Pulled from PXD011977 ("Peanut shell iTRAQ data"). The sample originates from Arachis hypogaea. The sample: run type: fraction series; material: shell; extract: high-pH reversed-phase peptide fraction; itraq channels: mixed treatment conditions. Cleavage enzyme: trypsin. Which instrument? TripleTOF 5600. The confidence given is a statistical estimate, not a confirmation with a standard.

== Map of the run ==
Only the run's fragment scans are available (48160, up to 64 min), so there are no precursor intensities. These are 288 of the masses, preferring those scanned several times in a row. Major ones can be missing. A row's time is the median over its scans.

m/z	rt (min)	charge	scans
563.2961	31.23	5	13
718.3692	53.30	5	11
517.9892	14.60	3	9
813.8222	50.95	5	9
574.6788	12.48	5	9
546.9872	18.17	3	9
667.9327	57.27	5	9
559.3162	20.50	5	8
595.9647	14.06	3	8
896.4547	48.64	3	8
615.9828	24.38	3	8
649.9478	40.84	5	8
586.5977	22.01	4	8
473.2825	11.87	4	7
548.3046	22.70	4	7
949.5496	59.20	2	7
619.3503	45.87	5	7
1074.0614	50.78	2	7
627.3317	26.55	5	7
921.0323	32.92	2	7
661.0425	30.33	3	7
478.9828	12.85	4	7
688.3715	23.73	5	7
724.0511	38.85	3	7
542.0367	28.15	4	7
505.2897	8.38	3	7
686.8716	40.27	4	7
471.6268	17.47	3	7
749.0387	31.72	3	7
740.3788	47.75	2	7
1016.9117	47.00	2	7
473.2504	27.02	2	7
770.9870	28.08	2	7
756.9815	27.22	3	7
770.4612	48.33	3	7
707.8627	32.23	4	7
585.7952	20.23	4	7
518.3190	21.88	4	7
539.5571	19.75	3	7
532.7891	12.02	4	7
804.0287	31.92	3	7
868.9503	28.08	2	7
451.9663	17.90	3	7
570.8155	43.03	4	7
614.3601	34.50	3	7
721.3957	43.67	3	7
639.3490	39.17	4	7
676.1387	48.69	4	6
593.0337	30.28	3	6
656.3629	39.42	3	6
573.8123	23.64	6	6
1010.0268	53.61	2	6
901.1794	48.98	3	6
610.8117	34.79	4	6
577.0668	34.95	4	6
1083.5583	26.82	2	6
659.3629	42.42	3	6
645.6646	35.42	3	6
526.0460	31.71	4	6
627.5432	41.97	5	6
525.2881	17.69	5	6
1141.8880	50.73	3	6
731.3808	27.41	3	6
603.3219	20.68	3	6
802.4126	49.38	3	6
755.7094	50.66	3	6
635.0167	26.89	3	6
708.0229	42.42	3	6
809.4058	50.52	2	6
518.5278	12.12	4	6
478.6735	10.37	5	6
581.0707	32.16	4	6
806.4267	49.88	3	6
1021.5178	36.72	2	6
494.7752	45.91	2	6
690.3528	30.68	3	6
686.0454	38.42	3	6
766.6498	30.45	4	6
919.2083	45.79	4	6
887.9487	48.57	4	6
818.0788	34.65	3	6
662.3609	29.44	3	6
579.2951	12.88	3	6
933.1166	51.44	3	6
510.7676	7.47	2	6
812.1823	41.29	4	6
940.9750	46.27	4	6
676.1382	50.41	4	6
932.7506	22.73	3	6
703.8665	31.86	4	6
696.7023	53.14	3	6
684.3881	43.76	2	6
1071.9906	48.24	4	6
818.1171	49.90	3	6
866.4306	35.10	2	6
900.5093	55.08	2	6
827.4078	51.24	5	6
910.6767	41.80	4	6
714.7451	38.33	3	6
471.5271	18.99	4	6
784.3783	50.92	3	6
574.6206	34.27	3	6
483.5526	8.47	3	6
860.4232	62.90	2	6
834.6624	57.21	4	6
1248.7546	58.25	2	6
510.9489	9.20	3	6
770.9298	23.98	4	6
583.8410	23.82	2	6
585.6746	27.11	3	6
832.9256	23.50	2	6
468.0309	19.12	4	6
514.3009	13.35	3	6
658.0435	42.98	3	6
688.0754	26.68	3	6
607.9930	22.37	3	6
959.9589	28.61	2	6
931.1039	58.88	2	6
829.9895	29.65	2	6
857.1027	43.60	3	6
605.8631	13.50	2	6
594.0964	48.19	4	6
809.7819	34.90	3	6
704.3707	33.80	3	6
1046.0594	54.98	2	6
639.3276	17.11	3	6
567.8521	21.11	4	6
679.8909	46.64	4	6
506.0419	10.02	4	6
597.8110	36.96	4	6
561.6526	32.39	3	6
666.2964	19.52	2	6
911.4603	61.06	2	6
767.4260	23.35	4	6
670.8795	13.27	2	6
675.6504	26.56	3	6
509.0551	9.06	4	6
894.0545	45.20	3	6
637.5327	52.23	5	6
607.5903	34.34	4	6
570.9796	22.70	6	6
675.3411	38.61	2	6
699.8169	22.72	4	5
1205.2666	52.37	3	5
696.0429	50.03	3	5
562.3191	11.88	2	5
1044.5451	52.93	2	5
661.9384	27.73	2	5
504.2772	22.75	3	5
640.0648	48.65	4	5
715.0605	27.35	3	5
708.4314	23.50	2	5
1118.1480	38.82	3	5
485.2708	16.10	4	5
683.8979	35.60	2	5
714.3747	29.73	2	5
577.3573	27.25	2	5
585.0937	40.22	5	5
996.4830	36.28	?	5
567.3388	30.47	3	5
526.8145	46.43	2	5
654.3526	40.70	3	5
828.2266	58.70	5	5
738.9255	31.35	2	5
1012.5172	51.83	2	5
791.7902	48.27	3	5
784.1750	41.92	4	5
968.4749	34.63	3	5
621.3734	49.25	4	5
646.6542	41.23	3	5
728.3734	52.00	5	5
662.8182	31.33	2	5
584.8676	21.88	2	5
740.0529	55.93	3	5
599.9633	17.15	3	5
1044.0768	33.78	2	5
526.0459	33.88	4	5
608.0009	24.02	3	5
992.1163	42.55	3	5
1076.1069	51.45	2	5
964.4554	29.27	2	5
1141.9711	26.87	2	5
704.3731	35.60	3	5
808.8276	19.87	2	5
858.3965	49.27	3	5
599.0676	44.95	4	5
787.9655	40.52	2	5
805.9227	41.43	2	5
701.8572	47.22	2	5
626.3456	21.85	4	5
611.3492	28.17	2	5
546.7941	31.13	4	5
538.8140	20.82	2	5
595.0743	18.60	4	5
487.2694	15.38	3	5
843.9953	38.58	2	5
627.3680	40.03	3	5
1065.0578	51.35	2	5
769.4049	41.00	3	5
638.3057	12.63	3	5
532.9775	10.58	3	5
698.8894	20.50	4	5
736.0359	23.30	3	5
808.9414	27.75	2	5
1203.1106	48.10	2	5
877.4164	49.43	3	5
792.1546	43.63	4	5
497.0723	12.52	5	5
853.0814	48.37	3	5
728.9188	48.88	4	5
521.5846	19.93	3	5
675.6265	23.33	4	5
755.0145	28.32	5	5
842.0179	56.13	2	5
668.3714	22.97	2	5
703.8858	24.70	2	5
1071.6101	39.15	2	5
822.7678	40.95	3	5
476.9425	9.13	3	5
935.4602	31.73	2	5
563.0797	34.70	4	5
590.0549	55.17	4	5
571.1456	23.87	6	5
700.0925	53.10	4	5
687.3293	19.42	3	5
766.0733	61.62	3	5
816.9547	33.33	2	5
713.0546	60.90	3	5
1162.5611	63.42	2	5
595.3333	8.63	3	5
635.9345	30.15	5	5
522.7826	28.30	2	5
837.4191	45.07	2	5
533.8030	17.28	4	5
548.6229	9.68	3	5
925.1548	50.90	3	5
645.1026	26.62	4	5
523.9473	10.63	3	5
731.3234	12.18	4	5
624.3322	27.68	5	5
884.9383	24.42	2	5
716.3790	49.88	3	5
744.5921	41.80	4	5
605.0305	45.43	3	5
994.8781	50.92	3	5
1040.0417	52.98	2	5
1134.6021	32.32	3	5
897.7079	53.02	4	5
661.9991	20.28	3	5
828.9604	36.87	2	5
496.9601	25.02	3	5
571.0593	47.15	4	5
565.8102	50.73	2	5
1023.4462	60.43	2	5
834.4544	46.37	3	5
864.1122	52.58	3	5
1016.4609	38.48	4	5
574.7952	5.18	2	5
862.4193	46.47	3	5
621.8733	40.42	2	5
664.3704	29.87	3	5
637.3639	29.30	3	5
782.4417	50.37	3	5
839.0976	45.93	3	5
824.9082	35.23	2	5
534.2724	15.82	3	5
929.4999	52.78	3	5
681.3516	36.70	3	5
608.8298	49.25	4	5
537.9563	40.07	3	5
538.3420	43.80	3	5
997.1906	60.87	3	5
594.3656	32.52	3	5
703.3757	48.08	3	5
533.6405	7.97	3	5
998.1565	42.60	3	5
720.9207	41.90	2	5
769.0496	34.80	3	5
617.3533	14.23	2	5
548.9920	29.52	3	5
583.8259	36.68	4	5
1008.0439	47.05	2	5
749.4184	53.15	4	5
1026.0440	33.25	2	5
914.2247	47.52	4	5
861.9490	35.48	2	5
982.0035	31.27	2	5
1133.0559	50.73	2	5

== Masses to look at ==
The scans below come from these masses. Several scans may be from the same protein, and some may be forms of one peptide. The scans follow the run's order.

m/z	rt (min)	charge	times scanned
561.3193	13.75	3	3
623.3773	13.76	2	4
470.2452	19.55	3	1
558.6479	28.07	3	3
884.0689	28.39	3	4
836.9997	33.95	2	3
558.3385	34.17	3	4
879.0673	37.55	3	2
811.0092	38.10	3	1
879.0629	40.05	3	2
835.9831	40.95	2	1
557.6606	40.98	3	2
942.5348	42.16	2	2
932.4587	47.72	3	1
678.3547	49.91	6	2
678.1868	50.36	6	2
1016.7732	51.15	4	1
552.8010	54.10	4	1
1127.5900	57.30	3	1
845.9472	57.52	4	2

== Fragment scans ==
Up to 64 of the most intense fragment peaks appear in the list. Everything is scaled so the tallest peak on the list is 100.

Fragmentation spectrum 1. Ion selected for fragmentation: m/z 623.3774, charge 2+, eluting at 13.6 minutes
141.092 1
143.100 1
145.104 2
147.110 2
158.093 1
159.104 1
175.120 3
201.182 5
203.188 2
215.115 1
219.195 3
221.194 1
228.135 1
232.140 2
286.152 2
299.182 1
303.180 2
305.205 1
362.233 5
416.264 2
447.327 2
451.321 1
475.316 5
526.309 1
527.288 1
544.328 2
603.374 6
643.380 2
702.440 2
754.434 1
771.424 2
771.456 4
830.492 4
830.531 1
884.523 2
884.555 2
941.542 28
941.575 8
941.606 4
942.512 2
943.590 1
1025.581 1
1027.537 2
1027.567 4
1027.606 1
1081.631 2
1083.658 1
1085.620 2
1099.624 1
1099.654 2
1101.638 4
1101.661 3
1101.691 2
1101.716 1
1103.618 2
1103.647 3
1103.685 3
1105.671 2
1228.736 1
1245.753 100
Fragment assignments: 158.093 = y1-NH3, 175.120 = y1, 215.115 = y2-NH3, 232.140 = y2, 286.152 = y3-NH3, 303.180 = y3, 362.233 = b1, 416.264 = y4, 447.327 = a2, 475.316 = b2, 527.288 = y5-NH3, 544.328 = y5, 603.374 = b3, 643.380 = y6, 702.440 = b4, 754.434 = y7-NH3, 771.456 = y7, 830.492 = b5, 884.523 = y8, 943.590 = b6, 1245.753 = precursor
Candidates, best first:
1. [iTRAQ8plex]-GIQVQIAGR (0.99)

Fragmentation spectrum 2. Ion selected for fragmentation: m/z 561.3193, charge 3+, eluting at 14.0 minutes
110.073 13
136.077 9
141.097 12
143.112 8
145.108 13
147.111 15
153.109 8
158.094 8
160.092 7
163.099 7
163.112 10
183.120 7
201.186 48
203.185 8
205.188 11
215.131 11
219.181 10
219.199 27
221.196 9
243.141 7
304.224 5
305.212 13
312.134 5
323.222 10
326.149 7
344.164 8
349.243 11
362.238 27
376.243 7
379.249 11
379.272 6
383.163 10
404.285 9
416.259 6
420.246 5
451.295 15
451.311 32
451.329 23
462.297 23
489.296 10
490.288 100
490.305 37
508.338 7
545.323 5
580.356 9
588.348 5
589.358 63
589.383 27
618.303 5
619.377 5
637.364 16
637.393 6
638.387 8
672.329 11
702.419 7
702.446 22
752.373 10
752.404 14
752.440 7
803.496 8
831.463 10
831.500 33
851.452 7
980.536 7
Fragment assignments: 305.212 = tag ion, 362.238 = b1, 451.311 = y1, 462.297 = a2, 490.288 = b2, 580.356 = y2, 589.358 = b3, 619.377 = y3-H2O, 637.393 = y3, 702.446 = b4, 752.404 = y4, 803.496 = a5, 831.500 = b5, 980.536 = y6
Candidates, best first:
1. [iTRAQ8plex]-GQVLEVDGEK[iTRAQ8plex] (0.99)

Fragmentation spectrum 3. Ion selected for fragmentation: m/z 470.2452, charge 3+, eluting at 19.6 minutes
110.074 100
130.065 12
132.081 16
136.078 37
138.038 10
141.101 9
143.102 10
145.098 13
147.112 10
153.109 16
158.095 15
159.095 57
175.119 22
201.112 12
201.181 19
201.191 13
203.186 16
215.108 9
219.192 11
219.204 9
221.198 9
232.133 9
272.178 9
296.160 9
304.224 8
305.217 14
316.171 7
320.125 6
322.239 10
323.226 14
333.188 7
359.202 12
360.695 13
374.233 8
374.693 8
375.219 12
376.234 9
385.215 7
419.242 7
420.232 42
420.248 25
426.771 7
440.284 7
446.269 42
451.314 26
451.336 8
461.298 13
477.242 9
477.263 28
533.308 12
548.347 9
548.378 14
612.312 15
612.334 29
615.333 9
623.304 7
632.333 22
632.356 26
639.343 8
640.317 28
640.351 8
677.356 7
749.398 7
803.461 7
Fragment assignments: 110.074 = imm. H, 136.078 = imm. Y, 158.095 = y1-NH3, 159.095 = imm. W, 175.119 = y1, 333.188 = y3, 385.215 = y6^2, 420.232 = b1, 446.269 = y4, 477.263 = b2, 612.334 = a3, 615.333 = y5-NH3, 632.356 = y5, 640.317 = b3
Candidates, best first:
1. [iTRAQ8plex]-DGYHWLTGR (0.99)

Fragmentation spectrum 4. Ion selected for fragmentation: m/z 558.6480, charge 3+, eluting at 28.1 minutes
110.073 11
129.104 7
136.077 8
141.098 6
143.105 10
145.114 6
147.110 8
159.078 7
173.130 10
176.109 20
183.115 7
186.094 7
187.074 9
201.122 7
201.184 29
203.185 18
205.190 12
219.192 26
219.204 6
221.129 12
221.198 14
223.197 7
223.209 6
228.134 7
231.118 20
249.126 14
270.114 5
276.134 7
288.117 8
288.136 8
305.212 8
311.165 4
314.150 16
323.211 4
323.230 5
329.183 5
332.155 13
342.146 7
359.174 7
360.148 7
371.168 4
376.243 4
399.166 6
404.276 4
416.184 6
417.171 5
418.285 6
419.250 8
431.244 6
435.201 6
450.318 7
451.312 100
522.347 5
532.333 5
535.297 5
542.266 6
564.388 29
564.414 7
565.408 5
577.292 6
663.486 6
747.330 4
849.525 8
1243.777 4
Fragment assignments: 221.129 = a2, 288.117 = internal TGE, 332.155 = b3-H2O, 451.312 = y1, 564.388 = y2, 577.292 = b5, 849.525 = y5
Candidates, best first:
1. FTTVQFTGEVLK[iTRAQ8plex] (0.90)

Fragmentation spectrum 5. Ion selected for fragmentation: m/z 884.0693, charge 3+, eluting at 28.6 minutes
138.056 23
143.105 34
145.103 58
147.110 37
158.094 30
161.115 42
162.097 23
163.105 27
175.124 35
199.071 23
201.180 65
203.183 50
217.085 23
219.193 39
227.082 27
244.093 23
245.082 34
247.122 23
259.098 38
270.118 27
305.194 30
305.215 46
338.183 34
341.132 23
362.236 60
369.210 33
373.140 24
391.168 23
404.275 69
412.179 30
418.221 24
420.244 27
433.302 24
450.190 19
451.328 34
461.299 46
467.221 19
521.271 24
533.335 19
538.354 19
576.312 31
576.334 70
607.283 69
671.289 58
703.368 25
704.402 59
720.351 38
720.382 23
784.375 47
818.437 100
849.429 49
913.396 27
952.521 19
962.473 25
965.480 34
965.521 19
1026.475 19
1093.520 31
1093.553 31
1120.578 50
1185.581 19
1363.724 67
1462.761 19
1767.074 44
Fragment assignments: 158.094 = y1-NH3, 305.215 = tag ion, 338.183 = y2, 362.236 = b1, 433.302 = a2, 450.190 = y3-NH3, 461.299 = b2, 467.221 = y3, 576.334 = b3, 607.283 = y5-CH4SO, 671.289 = y5, 704.402 = b4, 784.375 = y6, 818.437 = b5, 913.396 = y7, 1026.475 = y8, 1093.553 = b7
Candidates, best first:
1. [iTRAQ8plex]-GVDQNFQDEEGTLEIGM[Oxidation]EYR (0.99)

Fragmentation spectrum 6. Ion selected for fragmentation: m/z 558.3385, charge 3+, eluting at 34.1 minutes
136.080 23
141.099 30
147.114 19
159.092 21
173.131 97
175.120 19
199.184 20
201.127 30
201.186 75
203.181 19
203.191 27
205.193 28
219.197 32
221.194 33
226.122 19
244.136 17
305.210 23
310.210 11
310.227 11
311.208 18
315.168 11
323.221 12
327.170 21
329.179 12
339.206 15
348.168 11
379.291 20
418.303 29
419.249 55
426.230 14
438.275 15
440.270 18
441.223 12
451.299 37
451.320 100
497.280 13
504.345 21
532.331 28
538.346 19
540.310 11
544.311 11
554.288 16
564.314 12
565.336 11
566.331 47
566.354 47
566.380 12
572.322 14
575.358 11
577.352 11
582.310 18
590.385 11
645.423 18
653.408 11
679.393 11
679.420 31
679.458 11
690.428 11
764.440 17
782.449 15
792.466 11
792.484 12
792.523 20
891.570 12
Fragment assignments: 173.131 = a2, 201.127 = b2, 226.122 = internal AGP, 315.168 = internal SGVA, 327.170 = b4-H2O, 339.206 = internal AGPL, 426.230 = b5-H2O, 451.320 = y1, 497.280 = b6-H2O, 554.288 = b7-H2O, 566.354 = y2, 679.420 = y3, 764.440 = b9-H2O, 782.449 = b9, 792.523 = y4, 891.570 = y5
Candidates, best first:
1. TVSGVAGPLVILDK[iTRAQ8plex] (0.80)

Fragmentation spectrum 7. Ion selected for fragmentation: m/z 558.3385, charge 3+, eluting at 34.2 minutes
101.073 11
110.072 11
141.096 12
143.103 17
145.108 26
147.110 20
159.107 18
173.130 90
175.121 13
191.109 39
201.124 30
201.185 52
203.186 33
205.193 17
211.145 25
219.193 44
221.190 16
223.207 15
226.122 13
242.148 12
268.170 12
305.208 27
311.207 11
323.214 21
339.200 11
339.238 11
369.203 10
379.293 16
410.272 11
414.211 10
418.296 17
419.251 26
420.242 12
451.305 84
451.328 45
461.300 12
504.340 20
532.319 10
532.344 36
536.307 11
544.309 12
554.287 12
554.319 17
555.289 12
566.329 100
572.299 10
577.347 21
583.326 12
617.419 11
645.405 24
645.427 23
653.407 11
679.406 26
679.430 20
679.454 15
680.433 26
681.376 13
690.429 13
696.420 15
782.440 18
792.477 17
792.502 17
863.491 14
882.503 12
Fragment assignments: 173.130 = a2, 201.124 = b2, 544.309 = a7, 554.287 = b7-H2O, 572.299 = b7, 679.430 = y3, 782.440 = b9, 792.502 = y4, 863.491 = b10-H2O
Candidates, best first:
1. TVSGVAGPLVILDK[iTRAQ8plex] (0.55)

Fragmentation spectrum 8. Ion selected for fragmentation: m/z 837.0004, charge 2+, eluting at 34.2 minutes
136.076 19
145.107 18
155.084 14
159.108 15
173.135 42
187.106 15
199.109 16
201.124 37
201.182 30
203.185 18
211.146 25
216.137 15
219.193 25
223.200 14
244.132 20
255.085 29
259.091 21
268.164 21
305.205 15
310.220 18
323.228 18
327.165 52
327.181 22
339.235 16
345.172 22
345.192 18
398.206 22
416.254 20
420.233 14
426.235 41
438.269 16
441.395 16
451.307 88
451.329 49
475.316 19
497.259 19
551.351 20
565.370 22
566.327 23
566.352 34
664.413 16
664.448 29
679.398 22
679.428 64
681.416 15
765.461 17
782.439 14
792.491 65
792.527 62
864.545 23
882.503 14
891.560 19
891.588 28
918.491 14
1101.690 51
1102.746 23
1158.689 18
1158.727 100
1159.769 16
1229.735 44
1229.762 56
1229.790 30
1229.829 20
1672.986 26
Fragment assignments: 201.124 = b2, 244.132 = internal VSG, 327.165 = b4-H2O, 345.172 = b4, 426.235 = b5-H2O, 451.329 = y1, 566.352 = y2, 679.428 = y3, 782.439 = b9, 792.527 = y4, 891.588 = y5, 1158.727 = y8, 1229.790 = y9
Candidates, best first:
1. TVSGVAGPLVILDK[iTRAQ8plex] (0.99)

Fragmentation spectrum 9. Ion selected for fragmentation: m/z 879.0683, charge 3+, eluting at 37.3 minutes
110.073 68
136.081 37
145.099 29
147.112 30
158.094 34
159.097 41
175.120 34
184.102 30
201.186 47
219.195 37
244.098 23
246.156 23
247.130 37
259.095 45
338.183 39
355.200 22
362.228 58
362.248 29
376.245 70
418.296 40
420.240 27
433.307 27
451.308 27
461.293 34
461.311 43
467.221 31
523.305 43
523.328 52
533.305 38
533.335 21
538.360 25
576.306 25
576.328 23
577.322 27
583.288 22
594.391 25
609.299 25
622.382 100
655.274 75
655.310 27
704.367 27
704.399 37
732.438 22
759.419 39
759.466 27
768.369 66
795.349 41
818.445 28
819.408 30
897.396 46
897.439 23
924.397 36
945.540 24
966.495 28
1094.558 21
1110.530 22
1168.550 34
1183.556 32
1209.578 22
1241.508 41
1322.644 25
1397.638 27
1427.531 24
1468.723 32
Against scan 5, the neutral mass is about 15.00 Da lighter. Recurring here: that scan's b1, b2, b3, b4, y2 and y3.
Fragment assignments: 158.094 = y1-NH3, 175.120 = y1, 338.183 = y2, 362.228 = b1, 433.307 = a2, 461.311 = b2, 467.221 = y3, 576.328 = b3, 655.274 = y5, 704.399 = b4, 768.369 = y6, 819.408 = b5, 897.396 = y7, 966.495 = b6, 1094.558 = b7, 1168.550 = y10, 1209.578 = b8
Candidates, best first:
1. [iTRAQ8plex]-GVDQN[Deamidated]FQDEEGTLEIGMEYR (0.98)

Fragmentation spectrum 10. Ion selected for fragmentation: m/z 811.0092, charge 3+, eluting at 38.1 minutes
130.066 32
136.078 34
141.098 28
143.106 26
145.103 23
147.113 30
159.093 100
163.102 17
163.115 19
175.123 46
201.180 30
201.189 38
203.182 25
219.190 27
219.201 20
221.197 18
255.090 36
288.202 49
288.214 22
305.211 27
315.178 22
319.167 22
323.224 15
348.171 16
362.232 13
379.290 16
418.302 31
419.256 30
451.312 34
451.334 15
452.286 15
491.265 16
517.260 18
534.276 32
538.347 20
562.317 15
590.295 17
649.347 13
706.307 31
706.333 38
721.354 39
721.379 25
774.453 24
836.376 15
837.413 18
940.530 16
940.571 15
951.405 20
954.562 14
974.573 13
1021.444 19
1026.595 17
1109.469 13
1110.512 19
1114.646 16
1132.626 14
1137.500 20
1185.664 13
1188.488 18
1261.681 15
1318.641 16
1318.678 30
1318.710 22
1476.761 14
Fragment assignments: 159.093 = imm. W, 288.202 = y2, 305.211 = tag ion, 419.256 = b1, 517.260 = b2-NH3, 534.276 = b2, 706.333 = b4, 721.354 = y7, 836.376 = y8, 951.405 = y9, 1021.444 = b6, 1109.469 = y11
Candidates, best first:
1. [iTRAQ8plex]-NDGDWEDWGTDDGFGGDLR (0.99)

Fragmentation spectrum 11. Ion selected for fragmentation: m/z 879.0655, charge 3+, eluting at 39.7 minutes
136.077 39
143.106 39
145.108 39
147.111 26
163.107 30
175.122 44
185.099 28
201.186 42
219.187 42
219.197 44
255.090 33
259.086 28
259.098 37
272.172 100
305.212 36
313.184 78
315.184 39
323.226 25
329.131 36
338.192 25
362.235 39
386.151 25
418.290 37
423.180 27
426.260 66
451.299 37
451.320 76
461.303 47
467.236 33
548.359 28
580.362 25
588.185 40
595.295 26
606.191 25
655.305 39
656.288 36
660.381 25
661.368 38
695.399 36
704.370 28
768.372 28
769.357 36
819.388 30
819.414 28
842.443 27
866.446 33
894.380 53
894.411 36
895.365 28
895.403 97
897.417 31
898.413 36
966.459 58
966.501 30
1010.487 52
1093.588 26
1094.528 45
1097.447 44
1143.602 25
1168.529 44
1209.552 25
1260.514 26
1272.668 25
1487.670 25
Same precursor as scan 9, but 2 min later. Shared peaks include scan 9's b1, b2, b5, b6, b8, y1 and y6.
Fragment assignments: 136.077 = imm. Y, 175.122 = y1, 305.212 = tag ion, 362.235 = b1, 461.303 = b2, 768.372 = y6, 819.414 = b5, 897.417 = y7, 966.501 = b6, 1010.487 = y8, 1094.528 = b7, 1209.552 = b8
Candidates, best first:
1. [iTRAQ8plex]-GVDQN[Deamidated]FQDEEGTLEIGMEYR (0.85)
2. [iTRAQ8plex]-GVDQ[Deamidated]NFQDEEGTLEIGMEYR (0.10)
The doubt is over which residue is modified.

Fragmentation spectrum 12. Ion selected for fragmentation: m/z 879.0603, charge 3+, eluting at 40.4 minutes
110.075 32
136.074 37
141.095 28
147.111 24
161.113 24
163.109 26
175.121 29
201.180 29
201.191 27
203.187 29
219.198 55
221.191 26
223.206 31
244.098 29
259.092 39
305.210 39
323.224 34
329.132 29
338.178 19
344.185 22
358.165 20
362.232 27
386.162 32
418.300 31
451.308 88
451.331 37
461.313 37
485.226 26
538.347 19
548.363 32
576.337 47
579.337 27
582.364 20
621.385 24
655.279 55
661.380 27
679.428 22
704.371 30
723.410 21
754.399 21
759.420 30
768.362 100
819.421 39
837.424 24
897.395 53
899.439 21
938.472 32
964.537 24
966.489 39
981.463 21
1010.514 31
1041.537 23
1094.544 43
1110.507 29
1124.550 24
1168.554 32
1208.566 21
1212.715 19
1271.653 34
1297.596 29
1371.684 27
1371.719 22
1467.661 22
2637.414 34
Same precursor as scan 11. Recurring here: scan 11's b1, b5, b6, b7, y1 and y6.
Fragment assignments: 136.074 = imm. Y, 175.121 = y1, 338.178 = y2, 344.185 = internal TLE, 362.232 = b1, 576.337 = b3, 655.279 = y5, 768.362 = y6, 819.421 = b5, 966.489 = b6, 1010.514 = y8, 1094.544 = b7, 1168.554 = y10, 1297.596 = y11, 1467.661 = b10
Candidates, best first:
1. [iTRAQ8plex]-GVDQN[Deamidated]FQDEEGTLEIGMEYR (0.85)
2. [iTRAQ8plex]-GVDQ[Deamidated]NFQDEEGTLEIGMEYR (0.10)
The doubt is over which residue is modified.

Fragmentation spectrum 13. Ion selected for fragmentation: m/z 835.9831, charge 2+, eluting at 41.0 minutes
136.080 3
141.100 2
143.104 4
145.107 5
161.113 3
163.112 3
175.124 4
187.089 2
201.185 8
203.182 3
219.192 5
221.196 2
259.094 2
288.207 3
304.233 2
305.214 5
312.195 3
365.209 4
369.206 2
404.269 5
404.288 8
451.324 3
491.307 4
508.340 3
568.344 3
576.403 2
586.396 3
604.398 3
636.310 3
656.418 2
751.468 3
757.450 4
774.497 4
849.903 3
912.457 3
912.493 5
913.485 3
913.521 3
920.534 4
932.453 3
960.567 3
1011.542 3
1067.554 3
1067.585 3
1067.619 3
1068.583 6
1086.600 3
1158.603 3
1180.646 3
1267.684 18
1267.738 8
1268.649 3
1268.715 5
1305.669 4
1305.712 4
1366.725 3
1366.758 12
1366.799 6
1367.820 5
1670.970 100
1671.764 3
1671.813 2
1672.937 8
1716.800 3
Fragment assignments: 305.214 = tag ion, 404.288 = b1, 491.307 = b2, 568.344 = y5-NH3, 576.403 = a3, 586.396 = b3-H2O, 604.398 = b3, 656.418 = y6, 751.468 = b4, 757.450 = y7, 920.534 = y8, 1067.585 = y9, 1068.583 = b7-H2O, 1086.600 = b7, 1267.684 = y11, 1670.970 = precursor
Candidates, best first:
1. [iTRAQ8plex]-VSIFYTAPTLVR (0.99)

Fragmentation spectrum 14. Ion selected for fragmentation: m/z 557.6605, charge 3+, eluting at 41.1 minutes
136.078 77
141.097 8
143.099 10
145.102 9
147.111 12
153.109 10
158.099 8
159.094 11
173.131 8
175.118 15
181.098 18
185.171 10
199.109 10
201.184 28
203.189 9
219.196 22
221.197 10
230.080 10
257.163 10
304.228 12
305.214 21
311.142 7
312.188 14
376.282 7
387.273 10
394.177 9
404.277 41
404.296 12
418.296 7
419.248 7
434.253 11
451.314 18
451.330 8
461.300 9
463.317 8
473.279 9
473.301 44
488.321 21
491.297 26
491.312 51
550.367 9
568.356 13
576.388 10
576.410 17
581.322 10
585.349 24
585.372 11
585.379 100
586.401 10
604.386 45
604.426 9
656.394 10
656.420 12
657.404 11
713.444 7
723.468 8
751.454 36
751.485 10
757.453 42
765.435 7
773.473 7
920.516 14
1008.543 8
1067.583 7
Same neutral mass as scan 13, in a different charge state and at about the same time. Recurring here: scan 13's b1, b2, b3, b4, y6, y7, y8 and y9.
Fragment assignments: 136.078 = imm. Y, 175.118 = y1, 181.098 = internal PT-H2O, 199.109 = internal PT, 257.163 = y2-NH3, 305.214 = tag ion, 376.282 = a1, 387.273 = y3, 404.277 = b1, 463.317 = a2, 473.301 = b2-H2O, 488.321 = y4, 491.312 = b2, 568.356 = y5-NH3, 576.410 = a3, 585.372 = y5, 604.386 = b3, 656.420 = y6, 723.468 = a4, 751.454 = b4, 757.453 = y7, 920.516 = y8, 1067.583 = y9
Candidates, best first:
1. [iTRAQ8plex]-VSIFYTAPTLVR (0.99)

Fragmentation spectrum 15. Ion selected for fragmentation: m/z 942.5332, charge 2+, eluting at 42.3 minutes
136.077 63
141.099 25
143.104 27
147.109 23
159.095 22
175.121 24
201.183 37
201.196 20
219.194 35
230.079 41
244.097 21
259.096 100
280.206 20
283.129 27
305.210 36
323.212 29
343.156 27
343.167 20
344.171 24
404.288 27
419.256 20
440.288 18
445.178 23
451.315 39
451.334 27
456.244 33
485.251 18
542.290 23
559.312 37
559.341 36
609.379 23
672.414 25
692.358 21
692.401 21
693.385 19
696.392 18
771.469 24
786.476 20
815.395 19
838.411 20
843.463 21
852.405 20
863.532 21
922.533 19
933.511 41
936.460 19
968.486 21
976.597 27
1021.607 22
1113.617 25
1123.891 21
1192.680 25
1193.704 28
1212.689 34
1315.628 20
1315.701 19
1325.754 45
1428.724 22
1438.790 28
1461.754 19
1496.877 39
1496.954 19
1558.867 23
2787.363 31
Fragment assignments: 136.077 = imm. Y, 175.121 = y1, 305.210 = tag ion, 542.290 = y5-NH3, 559.312 = y5, 672.414 = y6, 692.401 = b3, 771.469 = y7, 1113.617 = b7, 1212.689 = b8, 1325.754 = b9
Candidates, best first:
1. [iTRAQ8plex]-Q[Ammonia-loss]IYPPINVLPSLSR (0.35)

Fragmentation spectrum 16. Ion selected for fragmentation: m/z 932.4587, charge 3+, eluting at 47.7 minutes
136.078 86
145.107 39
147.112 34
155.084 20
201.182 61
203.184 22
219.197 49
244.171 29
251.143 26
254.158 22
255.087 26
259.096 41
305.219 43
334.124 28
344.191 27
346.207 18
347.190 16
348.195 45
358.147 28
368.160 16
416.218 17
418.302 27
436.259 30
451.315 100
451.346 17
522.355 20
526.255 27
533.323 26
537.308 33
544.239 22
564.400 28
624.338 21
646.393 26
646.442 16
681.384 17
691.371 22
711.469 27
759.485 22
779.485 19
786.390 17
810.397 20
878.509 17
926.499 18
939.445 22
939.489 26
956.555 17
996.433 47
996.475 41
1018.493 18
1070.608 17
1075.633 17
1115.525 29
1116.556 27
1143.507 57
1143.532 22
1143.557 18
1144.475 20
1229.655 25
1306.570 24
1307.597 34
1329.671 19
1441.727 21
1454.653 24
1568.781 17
Fragment assignments: 136.078 = imm. Y, 368.160 = internal GFY, 436.259 = b1, 451.315 = y1, 537.308 = b2, 564.400 = y2, 624.338 = b3, 711.469 = y3, 810.397 = b5, 939.445 = b6, 956.555 = y6, 996.475 = b7, 1143.532 = b8, 1229.655 = y9, 1306.570 = b9
Candidates, best first:
1. [iTRAQ8plex]-MTSGEEGFYFIGTDSSAFLK[iTRAQ8plex] (0.99)

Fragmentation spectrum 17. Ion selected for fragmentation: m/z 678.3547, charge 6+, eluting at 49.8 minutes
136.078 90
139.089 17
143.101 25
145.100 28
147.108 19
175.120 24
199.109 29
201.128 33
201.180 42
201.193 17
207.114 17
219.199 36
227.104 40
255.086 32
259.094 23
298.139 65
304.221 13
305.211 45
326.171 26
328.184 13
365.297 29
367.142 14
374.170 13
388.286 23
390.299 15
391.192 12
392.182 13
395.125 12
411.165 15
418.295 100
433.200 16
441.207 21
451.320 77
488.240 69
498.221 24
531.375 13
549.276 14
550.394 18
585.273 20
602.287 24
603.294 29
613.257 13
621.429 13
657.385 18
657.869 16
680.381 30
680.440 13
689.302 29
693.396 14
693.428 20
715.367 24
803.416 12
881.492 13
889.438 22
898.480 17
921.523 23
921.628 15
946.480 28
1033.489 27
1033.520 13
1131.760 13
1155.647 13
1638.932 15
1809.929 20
Fragment assignments: 136.078 = imm. Y, 175.120 = y1, 298.139 = internal PEA, 305.211 = tag ion, 326.171 = internal PID, 374.170 = y3-NH3, 390.299 = a1, 391.192 = y3, 392.182 = internal YLD, 418.295 = b1, 488.240 = y4, 585.273 = y5-NH3, 602.287 = y5, 603.294 = y5 13C, 657.385 = b7^2, 680.381 = b3, 715.367 = y6, 889.438 = y8, 1033.489 = y10, 1155.647 = b17-NH3^2, 1638.932 = b10
Candidates, best first:
1. [iTRAQ8plex]-IFN[Deamidated]GSGK[iTRAQ8plex]PIDNGPPILPEAYLDISGSSINPSER picked at isotope +1 (0.90)

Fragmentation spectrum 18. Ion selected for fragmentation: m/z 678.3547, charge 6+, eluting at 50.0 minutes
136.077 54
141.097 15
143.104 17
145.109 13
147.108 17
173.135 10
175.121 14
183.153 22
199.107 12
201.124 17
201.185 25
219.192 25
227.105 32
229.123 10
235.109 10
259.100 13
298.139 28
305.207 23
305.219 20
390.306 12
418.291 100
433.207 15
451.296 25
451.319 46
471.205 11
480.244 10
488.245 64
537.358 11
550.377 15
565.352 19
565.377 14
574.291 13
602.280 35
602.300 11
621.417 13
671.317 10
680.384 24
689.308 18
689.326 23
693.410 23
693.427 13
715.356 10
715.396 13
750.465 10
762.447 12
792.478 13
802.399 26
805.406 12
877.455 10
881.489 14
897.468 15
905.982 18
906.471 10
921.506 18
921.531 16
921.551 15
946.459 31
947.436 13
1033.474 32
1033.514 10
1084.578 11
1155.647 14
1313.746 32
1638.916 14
Fragment assignments: 136.077 = imm. Y, 175.121 = y1, 298.139 = internal PEA, 305.207 = tag ion, 390.306 = a1, 418.291 = b1, 488.245 = y4, 537.358 = a2, 565.352 = b2, 602.280 = y5, 680.384 = b3, 689.308 = internal PEAYLD, 715.356 = y6, 762.447 = b9^2, 802.399 = y7, 946.459 = y9, 1033.474 = y10, 1155.647 = b17-NH3^2, 1313.746 = b7, 1638.916 = b10
Candidates, best first:
1. [iTRAQ8plex]-IFN[Deamidated]GSGK[iTRAQ8plex]PIDNGPPILPEAYLDISGSSINPSER picked at isotope +1 (0.90)

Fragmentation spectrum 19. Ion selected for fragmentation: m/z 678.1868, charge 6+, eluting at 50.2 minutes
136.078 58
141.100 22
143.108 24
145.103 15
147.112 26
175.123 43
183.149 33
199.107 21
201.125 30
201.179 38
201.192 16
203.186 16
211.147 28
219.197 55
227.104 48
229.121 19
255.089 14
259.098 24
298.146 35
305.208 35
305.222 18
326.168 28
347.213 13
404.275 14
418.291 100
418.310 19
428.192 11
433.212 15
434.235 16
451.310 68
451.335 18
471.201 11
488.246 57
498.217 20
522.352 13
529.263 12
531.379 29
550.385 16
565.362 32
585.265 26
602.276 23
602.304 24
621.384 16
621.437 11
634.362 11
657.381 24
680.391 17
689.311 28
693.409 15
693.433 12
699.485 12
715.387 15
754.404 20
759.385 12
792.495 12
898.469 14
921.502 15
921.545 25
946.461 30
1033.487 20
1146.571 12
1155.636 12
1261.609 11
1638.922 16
Fragment assignments: 136.078 = imm. Y, 326.168 = internal PID, 418.291 = b1, 488.246 = y4, 565.362 = b2, 585.265 = y5-NH3, 657.381 = b7^2, 680.391 = b3, 689.311 = internal PEAYLD, 715.387 = y6, 946.461 = y9, 1033.487 = y10, 1146.571 = y11, 1155.636 = b17-NH3^2, 1261.609 = y12, 1638.922 = b10
Candidates, best first:
1. [iTRAQ8plex]-IFN[Deamidated]GSGK[iTRAQ8plex]PIDNGPPILPEAYLDISGSSINPSER (0.90)

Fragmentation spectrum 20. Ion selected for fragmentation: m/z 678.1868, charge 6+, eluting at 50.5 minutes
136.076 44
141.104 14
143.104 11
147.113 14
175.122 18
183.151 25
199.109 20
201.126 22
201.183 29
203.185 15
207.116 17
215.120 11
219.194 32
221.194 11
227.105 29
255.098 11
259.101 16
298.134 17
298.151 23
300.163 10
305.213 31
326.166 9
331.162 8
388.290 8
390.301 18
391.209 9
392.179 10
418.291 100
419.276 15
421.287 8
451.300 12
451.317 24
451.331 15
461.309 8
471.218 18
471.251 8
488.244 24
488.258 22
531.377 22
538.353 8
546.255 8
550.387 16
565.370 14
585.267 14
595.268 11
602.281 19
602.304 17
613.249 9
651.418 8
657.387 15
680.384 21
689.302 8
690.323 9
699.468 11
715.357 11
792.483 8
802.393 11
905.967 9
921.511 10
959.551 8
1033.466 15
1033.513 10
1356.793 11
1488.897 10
Same precursor as scan 19 and at about the same time. Recurring here: scan 19's b1, b2, b3, b7^2, y4 and y10.
Fragment assignments: 136.076 = imm. Y, 175.122 = y1, 305.213 = tag ion, 326.166 = internal PID, 390.301 = a1, 392.179 = internal YLD, 418.291 = b1, 471.218 = y4-NH3, 488.244 = y4, 565.370 = b2, 585.267 = y5-NH3, 602.281 = y5, 657.387 = b7^2, 680.384 = b3, 715.357 = y6, 802.393 = y7, 1033.466 = y10
Candidates, best first:
1. [iTRAQ8plex]-IFN[Deamidated]GSGK[iTRAQ8plex]PIDNGPPILPEAYLDISGSSINPSER (0.90)

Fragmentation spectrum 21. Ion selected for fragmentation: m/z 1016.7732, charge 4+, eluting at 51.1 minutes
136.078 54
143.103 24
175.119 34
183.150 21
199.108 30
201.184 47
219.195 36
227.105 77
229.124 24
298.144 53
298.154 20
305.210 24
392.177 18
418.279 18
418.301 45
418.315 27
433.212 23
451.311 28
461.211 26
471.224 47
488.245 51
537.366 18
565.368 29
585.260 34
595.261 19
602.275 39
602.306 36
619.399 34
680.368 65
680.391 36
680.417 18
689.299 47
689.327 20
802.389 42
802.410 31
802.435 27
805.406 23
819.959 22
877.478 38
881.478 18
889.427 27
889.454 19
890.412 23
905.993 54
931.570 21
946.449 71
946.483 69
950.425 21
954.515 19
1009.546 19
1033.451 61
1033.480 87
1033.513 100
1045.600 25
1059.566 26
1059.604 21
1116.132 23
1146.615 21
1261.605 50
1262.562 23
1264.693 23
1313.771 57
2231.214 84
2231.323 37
Same neutral mass as scan 19, in a different charge state. Shared peaks include that scan's b1, b2, b3, y4, y9, y10 and y12.
Fragment assignments: 136.078 = imm. Y, 175.119 = y1, 418.301 = b1, 471.224 = y4-NH3, 488.245 = y4, 537.366 = a2, 565.368 = b2, 585.260 = y5-NH3, 680.391 = b3, 802.410 = y7, 819.959 = b10^2, 881.478 = b6, 889.427 = y8, 946.449 = y9, 1033.480 = y10, 1261.605 = y12, 1313.771 = b7
Candidates, best first:
1. [iTRAQ8plex]-IFN[Deamidated]GSGK[iTRAQ8plex]PIDNGPPILPEAYLDISGSSINPSER (0.90)

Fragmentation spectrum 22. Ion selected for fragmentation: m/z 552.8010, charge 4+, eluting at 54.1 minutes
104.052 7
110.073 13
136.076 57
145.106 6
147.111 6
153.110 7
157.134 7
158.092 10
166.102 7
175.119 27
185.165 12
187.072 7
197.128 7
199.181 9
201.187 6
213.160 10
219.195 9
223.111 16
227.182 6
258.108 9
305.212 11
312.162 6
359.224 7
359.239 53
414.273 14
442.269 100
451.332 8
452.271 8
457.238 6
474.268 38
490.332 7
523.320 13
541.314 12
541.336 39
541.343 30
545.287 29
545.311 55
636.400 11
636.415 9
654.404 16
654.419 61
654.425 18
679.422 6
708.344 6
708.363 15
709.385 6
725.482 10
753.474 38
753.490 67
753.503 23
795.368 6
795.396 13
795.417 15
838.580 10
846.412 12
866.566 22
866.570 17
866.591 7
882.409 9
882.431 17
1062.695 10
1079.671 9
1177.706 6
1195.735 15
Fragment assignments: 104.052 = imm. M, 110.073 = imm. H, 136.076 = imm. Y, 158.092 = y1-NH3, 175.119 = y1, 185.165 = internal VL-CO, 187.072 = internal AD, 213.160 = internal VL, 258.108 = internal ADA, 305.212 = tag ion, 359.239 = y3, 414.273 = a1, 442.269 = b1, 457.238 = y4-NH3, 474.268 = y4, 490.332 = b6^2, 523.320 = b2-H2O, 541.343 = b2, 545.311 = y5, 636.415 = b3-H2O, 654.425 = b3, 708.363 = y6, 753.490 = b4, 795.396 = y7, 838.580 = a5, 866.570 = b5, 882.431 = y8, 1062.695 = b7-H2O, 1177.706 = b8-H2O, 1195.735 = b8
Candidates, best first:
1. [iTRAQ8plex]-HVLVILTDMSSYADALR (0.99)

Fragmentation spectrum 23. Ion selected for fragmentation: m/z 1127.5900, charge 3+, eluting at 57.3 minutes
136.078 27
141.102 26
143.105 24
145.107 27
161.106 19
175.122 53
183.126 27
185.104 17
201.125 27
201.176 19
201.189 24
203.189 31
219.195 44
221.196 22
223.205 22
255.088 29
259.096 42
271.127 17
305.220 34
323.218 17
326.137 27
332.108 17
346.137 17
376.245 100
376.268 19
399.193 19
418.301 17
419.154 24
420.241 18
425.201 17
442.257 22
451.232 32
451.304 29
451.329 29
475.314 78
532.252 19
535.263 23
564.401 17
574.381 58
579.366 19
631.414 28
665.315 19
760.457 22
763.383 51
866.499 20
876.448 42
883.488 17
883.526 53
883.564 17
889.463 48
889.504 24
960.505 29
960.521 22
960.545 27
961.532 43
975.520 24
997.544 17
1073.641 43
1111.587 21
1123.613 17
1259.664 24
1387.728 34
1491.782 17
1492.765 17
Fragment assignments: 136.078 = imm. Y, 175.122 = y1, 332.108 = internal SED, 376.245 = b1, 451.232 = y3, 475.314 = b2, 574.381 = b3, 631.414 = b4, 760.457 = b5, 866.499 = y4-NH3, 883.526 = y4, 889.504 = b6, 960.521 = b7, 1387.728 = y8
Candidates, best first:
1. [iTRAQ8plex]-AVVGEEALSSEDLLYLEFLDK[iTRAQ8plex]FER (0.90)

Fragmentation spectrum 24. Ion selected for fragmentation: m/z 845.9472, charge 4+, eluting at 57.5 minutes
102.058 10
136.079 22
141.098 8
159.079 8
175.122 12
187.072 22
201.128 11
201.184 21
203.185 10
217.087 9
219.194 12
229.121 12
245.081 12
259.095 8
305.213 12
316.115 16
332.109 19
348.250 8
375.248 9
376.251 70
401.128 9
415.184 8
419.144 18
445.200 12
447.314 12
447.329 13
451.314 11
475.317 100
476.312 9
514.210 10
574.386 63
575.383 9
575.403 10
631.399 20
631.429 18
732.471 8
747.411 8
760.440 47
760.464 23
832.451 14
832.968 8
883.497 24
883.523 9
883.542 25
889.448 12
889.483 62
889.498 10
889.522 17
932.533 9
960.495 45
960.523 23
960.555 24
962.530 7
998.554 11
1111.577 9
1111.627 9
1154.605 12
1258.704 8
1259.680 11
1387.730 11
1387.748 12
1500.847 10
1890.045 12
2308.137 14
Same neutral mass as scan 23, in a different charge state and at about the same time. The peaks in common include scan 23's b2, b3, b5, b6, b7, y1, y4 and y8.
Fragment assignments: 175.122 = y1, 187.072 = internal GE, 305.213 = tag ion, 316.115 = internal GEE, 332.109 = internal SED, 348.250 = a1, 376.251 = b1, 415.184 = internal VGEE, 447.329 = a2, 475.317 = b2, 574.386 = b3, 631.399 = b4, 760.440 = b5, 832.451 = y10^2, 883.523 = y4, 889.498 = b6, 932.533 = a7, 960.523 = b7, 998.554 = y5, 1111.627 = y6, 1154.605 = y16^2, 1258.704 = y7, 1387.748 = y8, 1500.847 = y9, 1890.045 = y12
Candidates, best first:
1. [iTRAQ8plex]-AVVGEEALSSEDLLYLEFLDK[iTRAQ8plex]FER (0.99)

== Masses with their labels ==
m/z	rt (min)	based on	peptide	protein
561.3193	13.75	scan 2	[iTRAQ8plex]-GQVLEVDGEK[iTRAQ8plex]	Vacuolar proton pump subunit B (A0A445BE58)
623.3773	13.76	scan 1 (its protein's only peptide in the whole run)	[iTRAQ8plex]-GIQVQIAGR	Small ribosomal subunit protein uS3c (A0A445A5H6) (rests on one peptide)
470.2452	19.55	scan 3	[iTRAQ8plex]-DGYHWLTGR	acetate--CoA ligase (A0A445CT72)
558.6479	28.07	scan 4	FTTVQFTGEVLK[iTRAQ8plex]	Vacuolar proton pump subunit B (A0A445BE58)
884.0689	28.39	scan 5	[iTRAQ8plex]-GVDQNFQDEEGTLEIGM[Oxidation]EYR	Vacuolar proton pump subunit B (A0A445BE58)
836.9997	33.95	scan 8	TVSGVAGPLVILDK[iTRAQ8plex]	Vacuolar proton pump subunit B (A0A445BE58)
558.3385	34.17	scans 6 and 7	TVSGVAGPLVILDK[iTRAQ8plex] (uncertain)	Vacuolar proton pump subunit B (A0A445BE58), if the peptide is right
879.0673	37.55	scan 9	[iTRAQ8plex]-GVDQN[Deamidated]FQDEEGTLEIGMEYR	Vacuolar proton pump subunit B (A0A445BE58)
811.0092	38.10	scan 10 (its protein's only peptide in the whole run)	[iTRAQ8plex]-NDGDWEDWGTDDGFGGDLR	Arf-GAP domain-containing protein (A0A445AFY2) (rests on one peptide)
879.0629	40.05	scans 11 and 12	[iTRAQ8plex]-GVDQN[Deamidated]FQDEEGTLEIGMEYR (site uncertain)	Vacuolar proton pump subunit B (A0A445BE58)
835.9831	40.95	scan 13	[iTRAQ8plex]-VSIFYTAPTLVR	acetate--CoA ligase (A0A445CT72)
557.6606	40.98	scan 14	[iTRAQ8plex]-VSIFYTAPTLVR	acetate--CoA ligase (A0A445CT72)
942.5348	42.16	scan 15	[iTRAQ8plex]-Q[Ammonia-loss]IYPPINVLPSLSR (only a guess)	Vacuolar proton pump subunit B (A0A445BE58), if the peptide is right
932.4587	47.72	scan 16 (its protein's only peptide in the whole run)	[iTRAQ8plex]-MTSGEEGFYFIGTDSSAFLK[iTRAQ8plex]	non-specific serine/threonine protein kinase (A0A445ENG4) (rests on one peptide)
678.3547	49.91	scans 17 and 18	[iTRAQ8plex]-IFN[Deamidated]GSGK[iTRAQ8plex]PIDNGPPILPEAYLDISGSSINPSER picked at isotope +1	Vacuolar proton pump subunit B (A0A445BE58)
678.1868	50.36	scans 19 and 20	[iTRAQ8plex]-IFN[Deamidated]GSGK[iTRAQ8plex]PIDNGPPILPEAYLDISGSSINPSER	Vacuolar proton pump subunit B (A0A445BE58)
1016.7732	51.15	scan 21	[iTRAQ8plex]-IFN[Deamidated]GSGK[iTRAQ8plex]PIDNGPPILPEAYLDISGSSINPSER	Vacuolar proton pump subunit B (A0A445BE58)
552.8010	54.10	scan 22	[iTRAQ8plex]-HVLVILTDMSSYADALR	Vacuolar proton pump subunit B (A0A445BE58)
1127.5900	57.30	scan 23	[iTRAQ8plex]-AVVGEEALSSEDLLYLEFLDK[iTRAQ8plex]FER	Vacuolar proton pump subunit B (A0A445BE58)
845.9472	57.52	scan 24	[iTRAQ8plex]-AVVGEEALSSEDLLYLEFLDK[iTRAQ8plex]FER	Vacuolar proton pump subunit B (A0A445BE58)

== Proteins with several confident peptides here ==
- Scans 2, 4, 5, 8, 9, 11, 12, 17, 18, 19, 20, 21, 22, 23 and 24: 7 peptides of Vacuolar proton pump subunit B (Ahy_A09g041904, A0A445BE58). These scans cover residues 2-35, 57-66, 82-93, 104-136, 270-286 and 431-454 of its 557 residues. Scans 6, 7 and 15 may belong here too.
- Scans 3, 13 and 14: 2 peptides of acetate--CoA ligase (Ahy_A06g029363, A0A445CT72). These scans cover residues 546-557 and 763-771 of its 903 residues.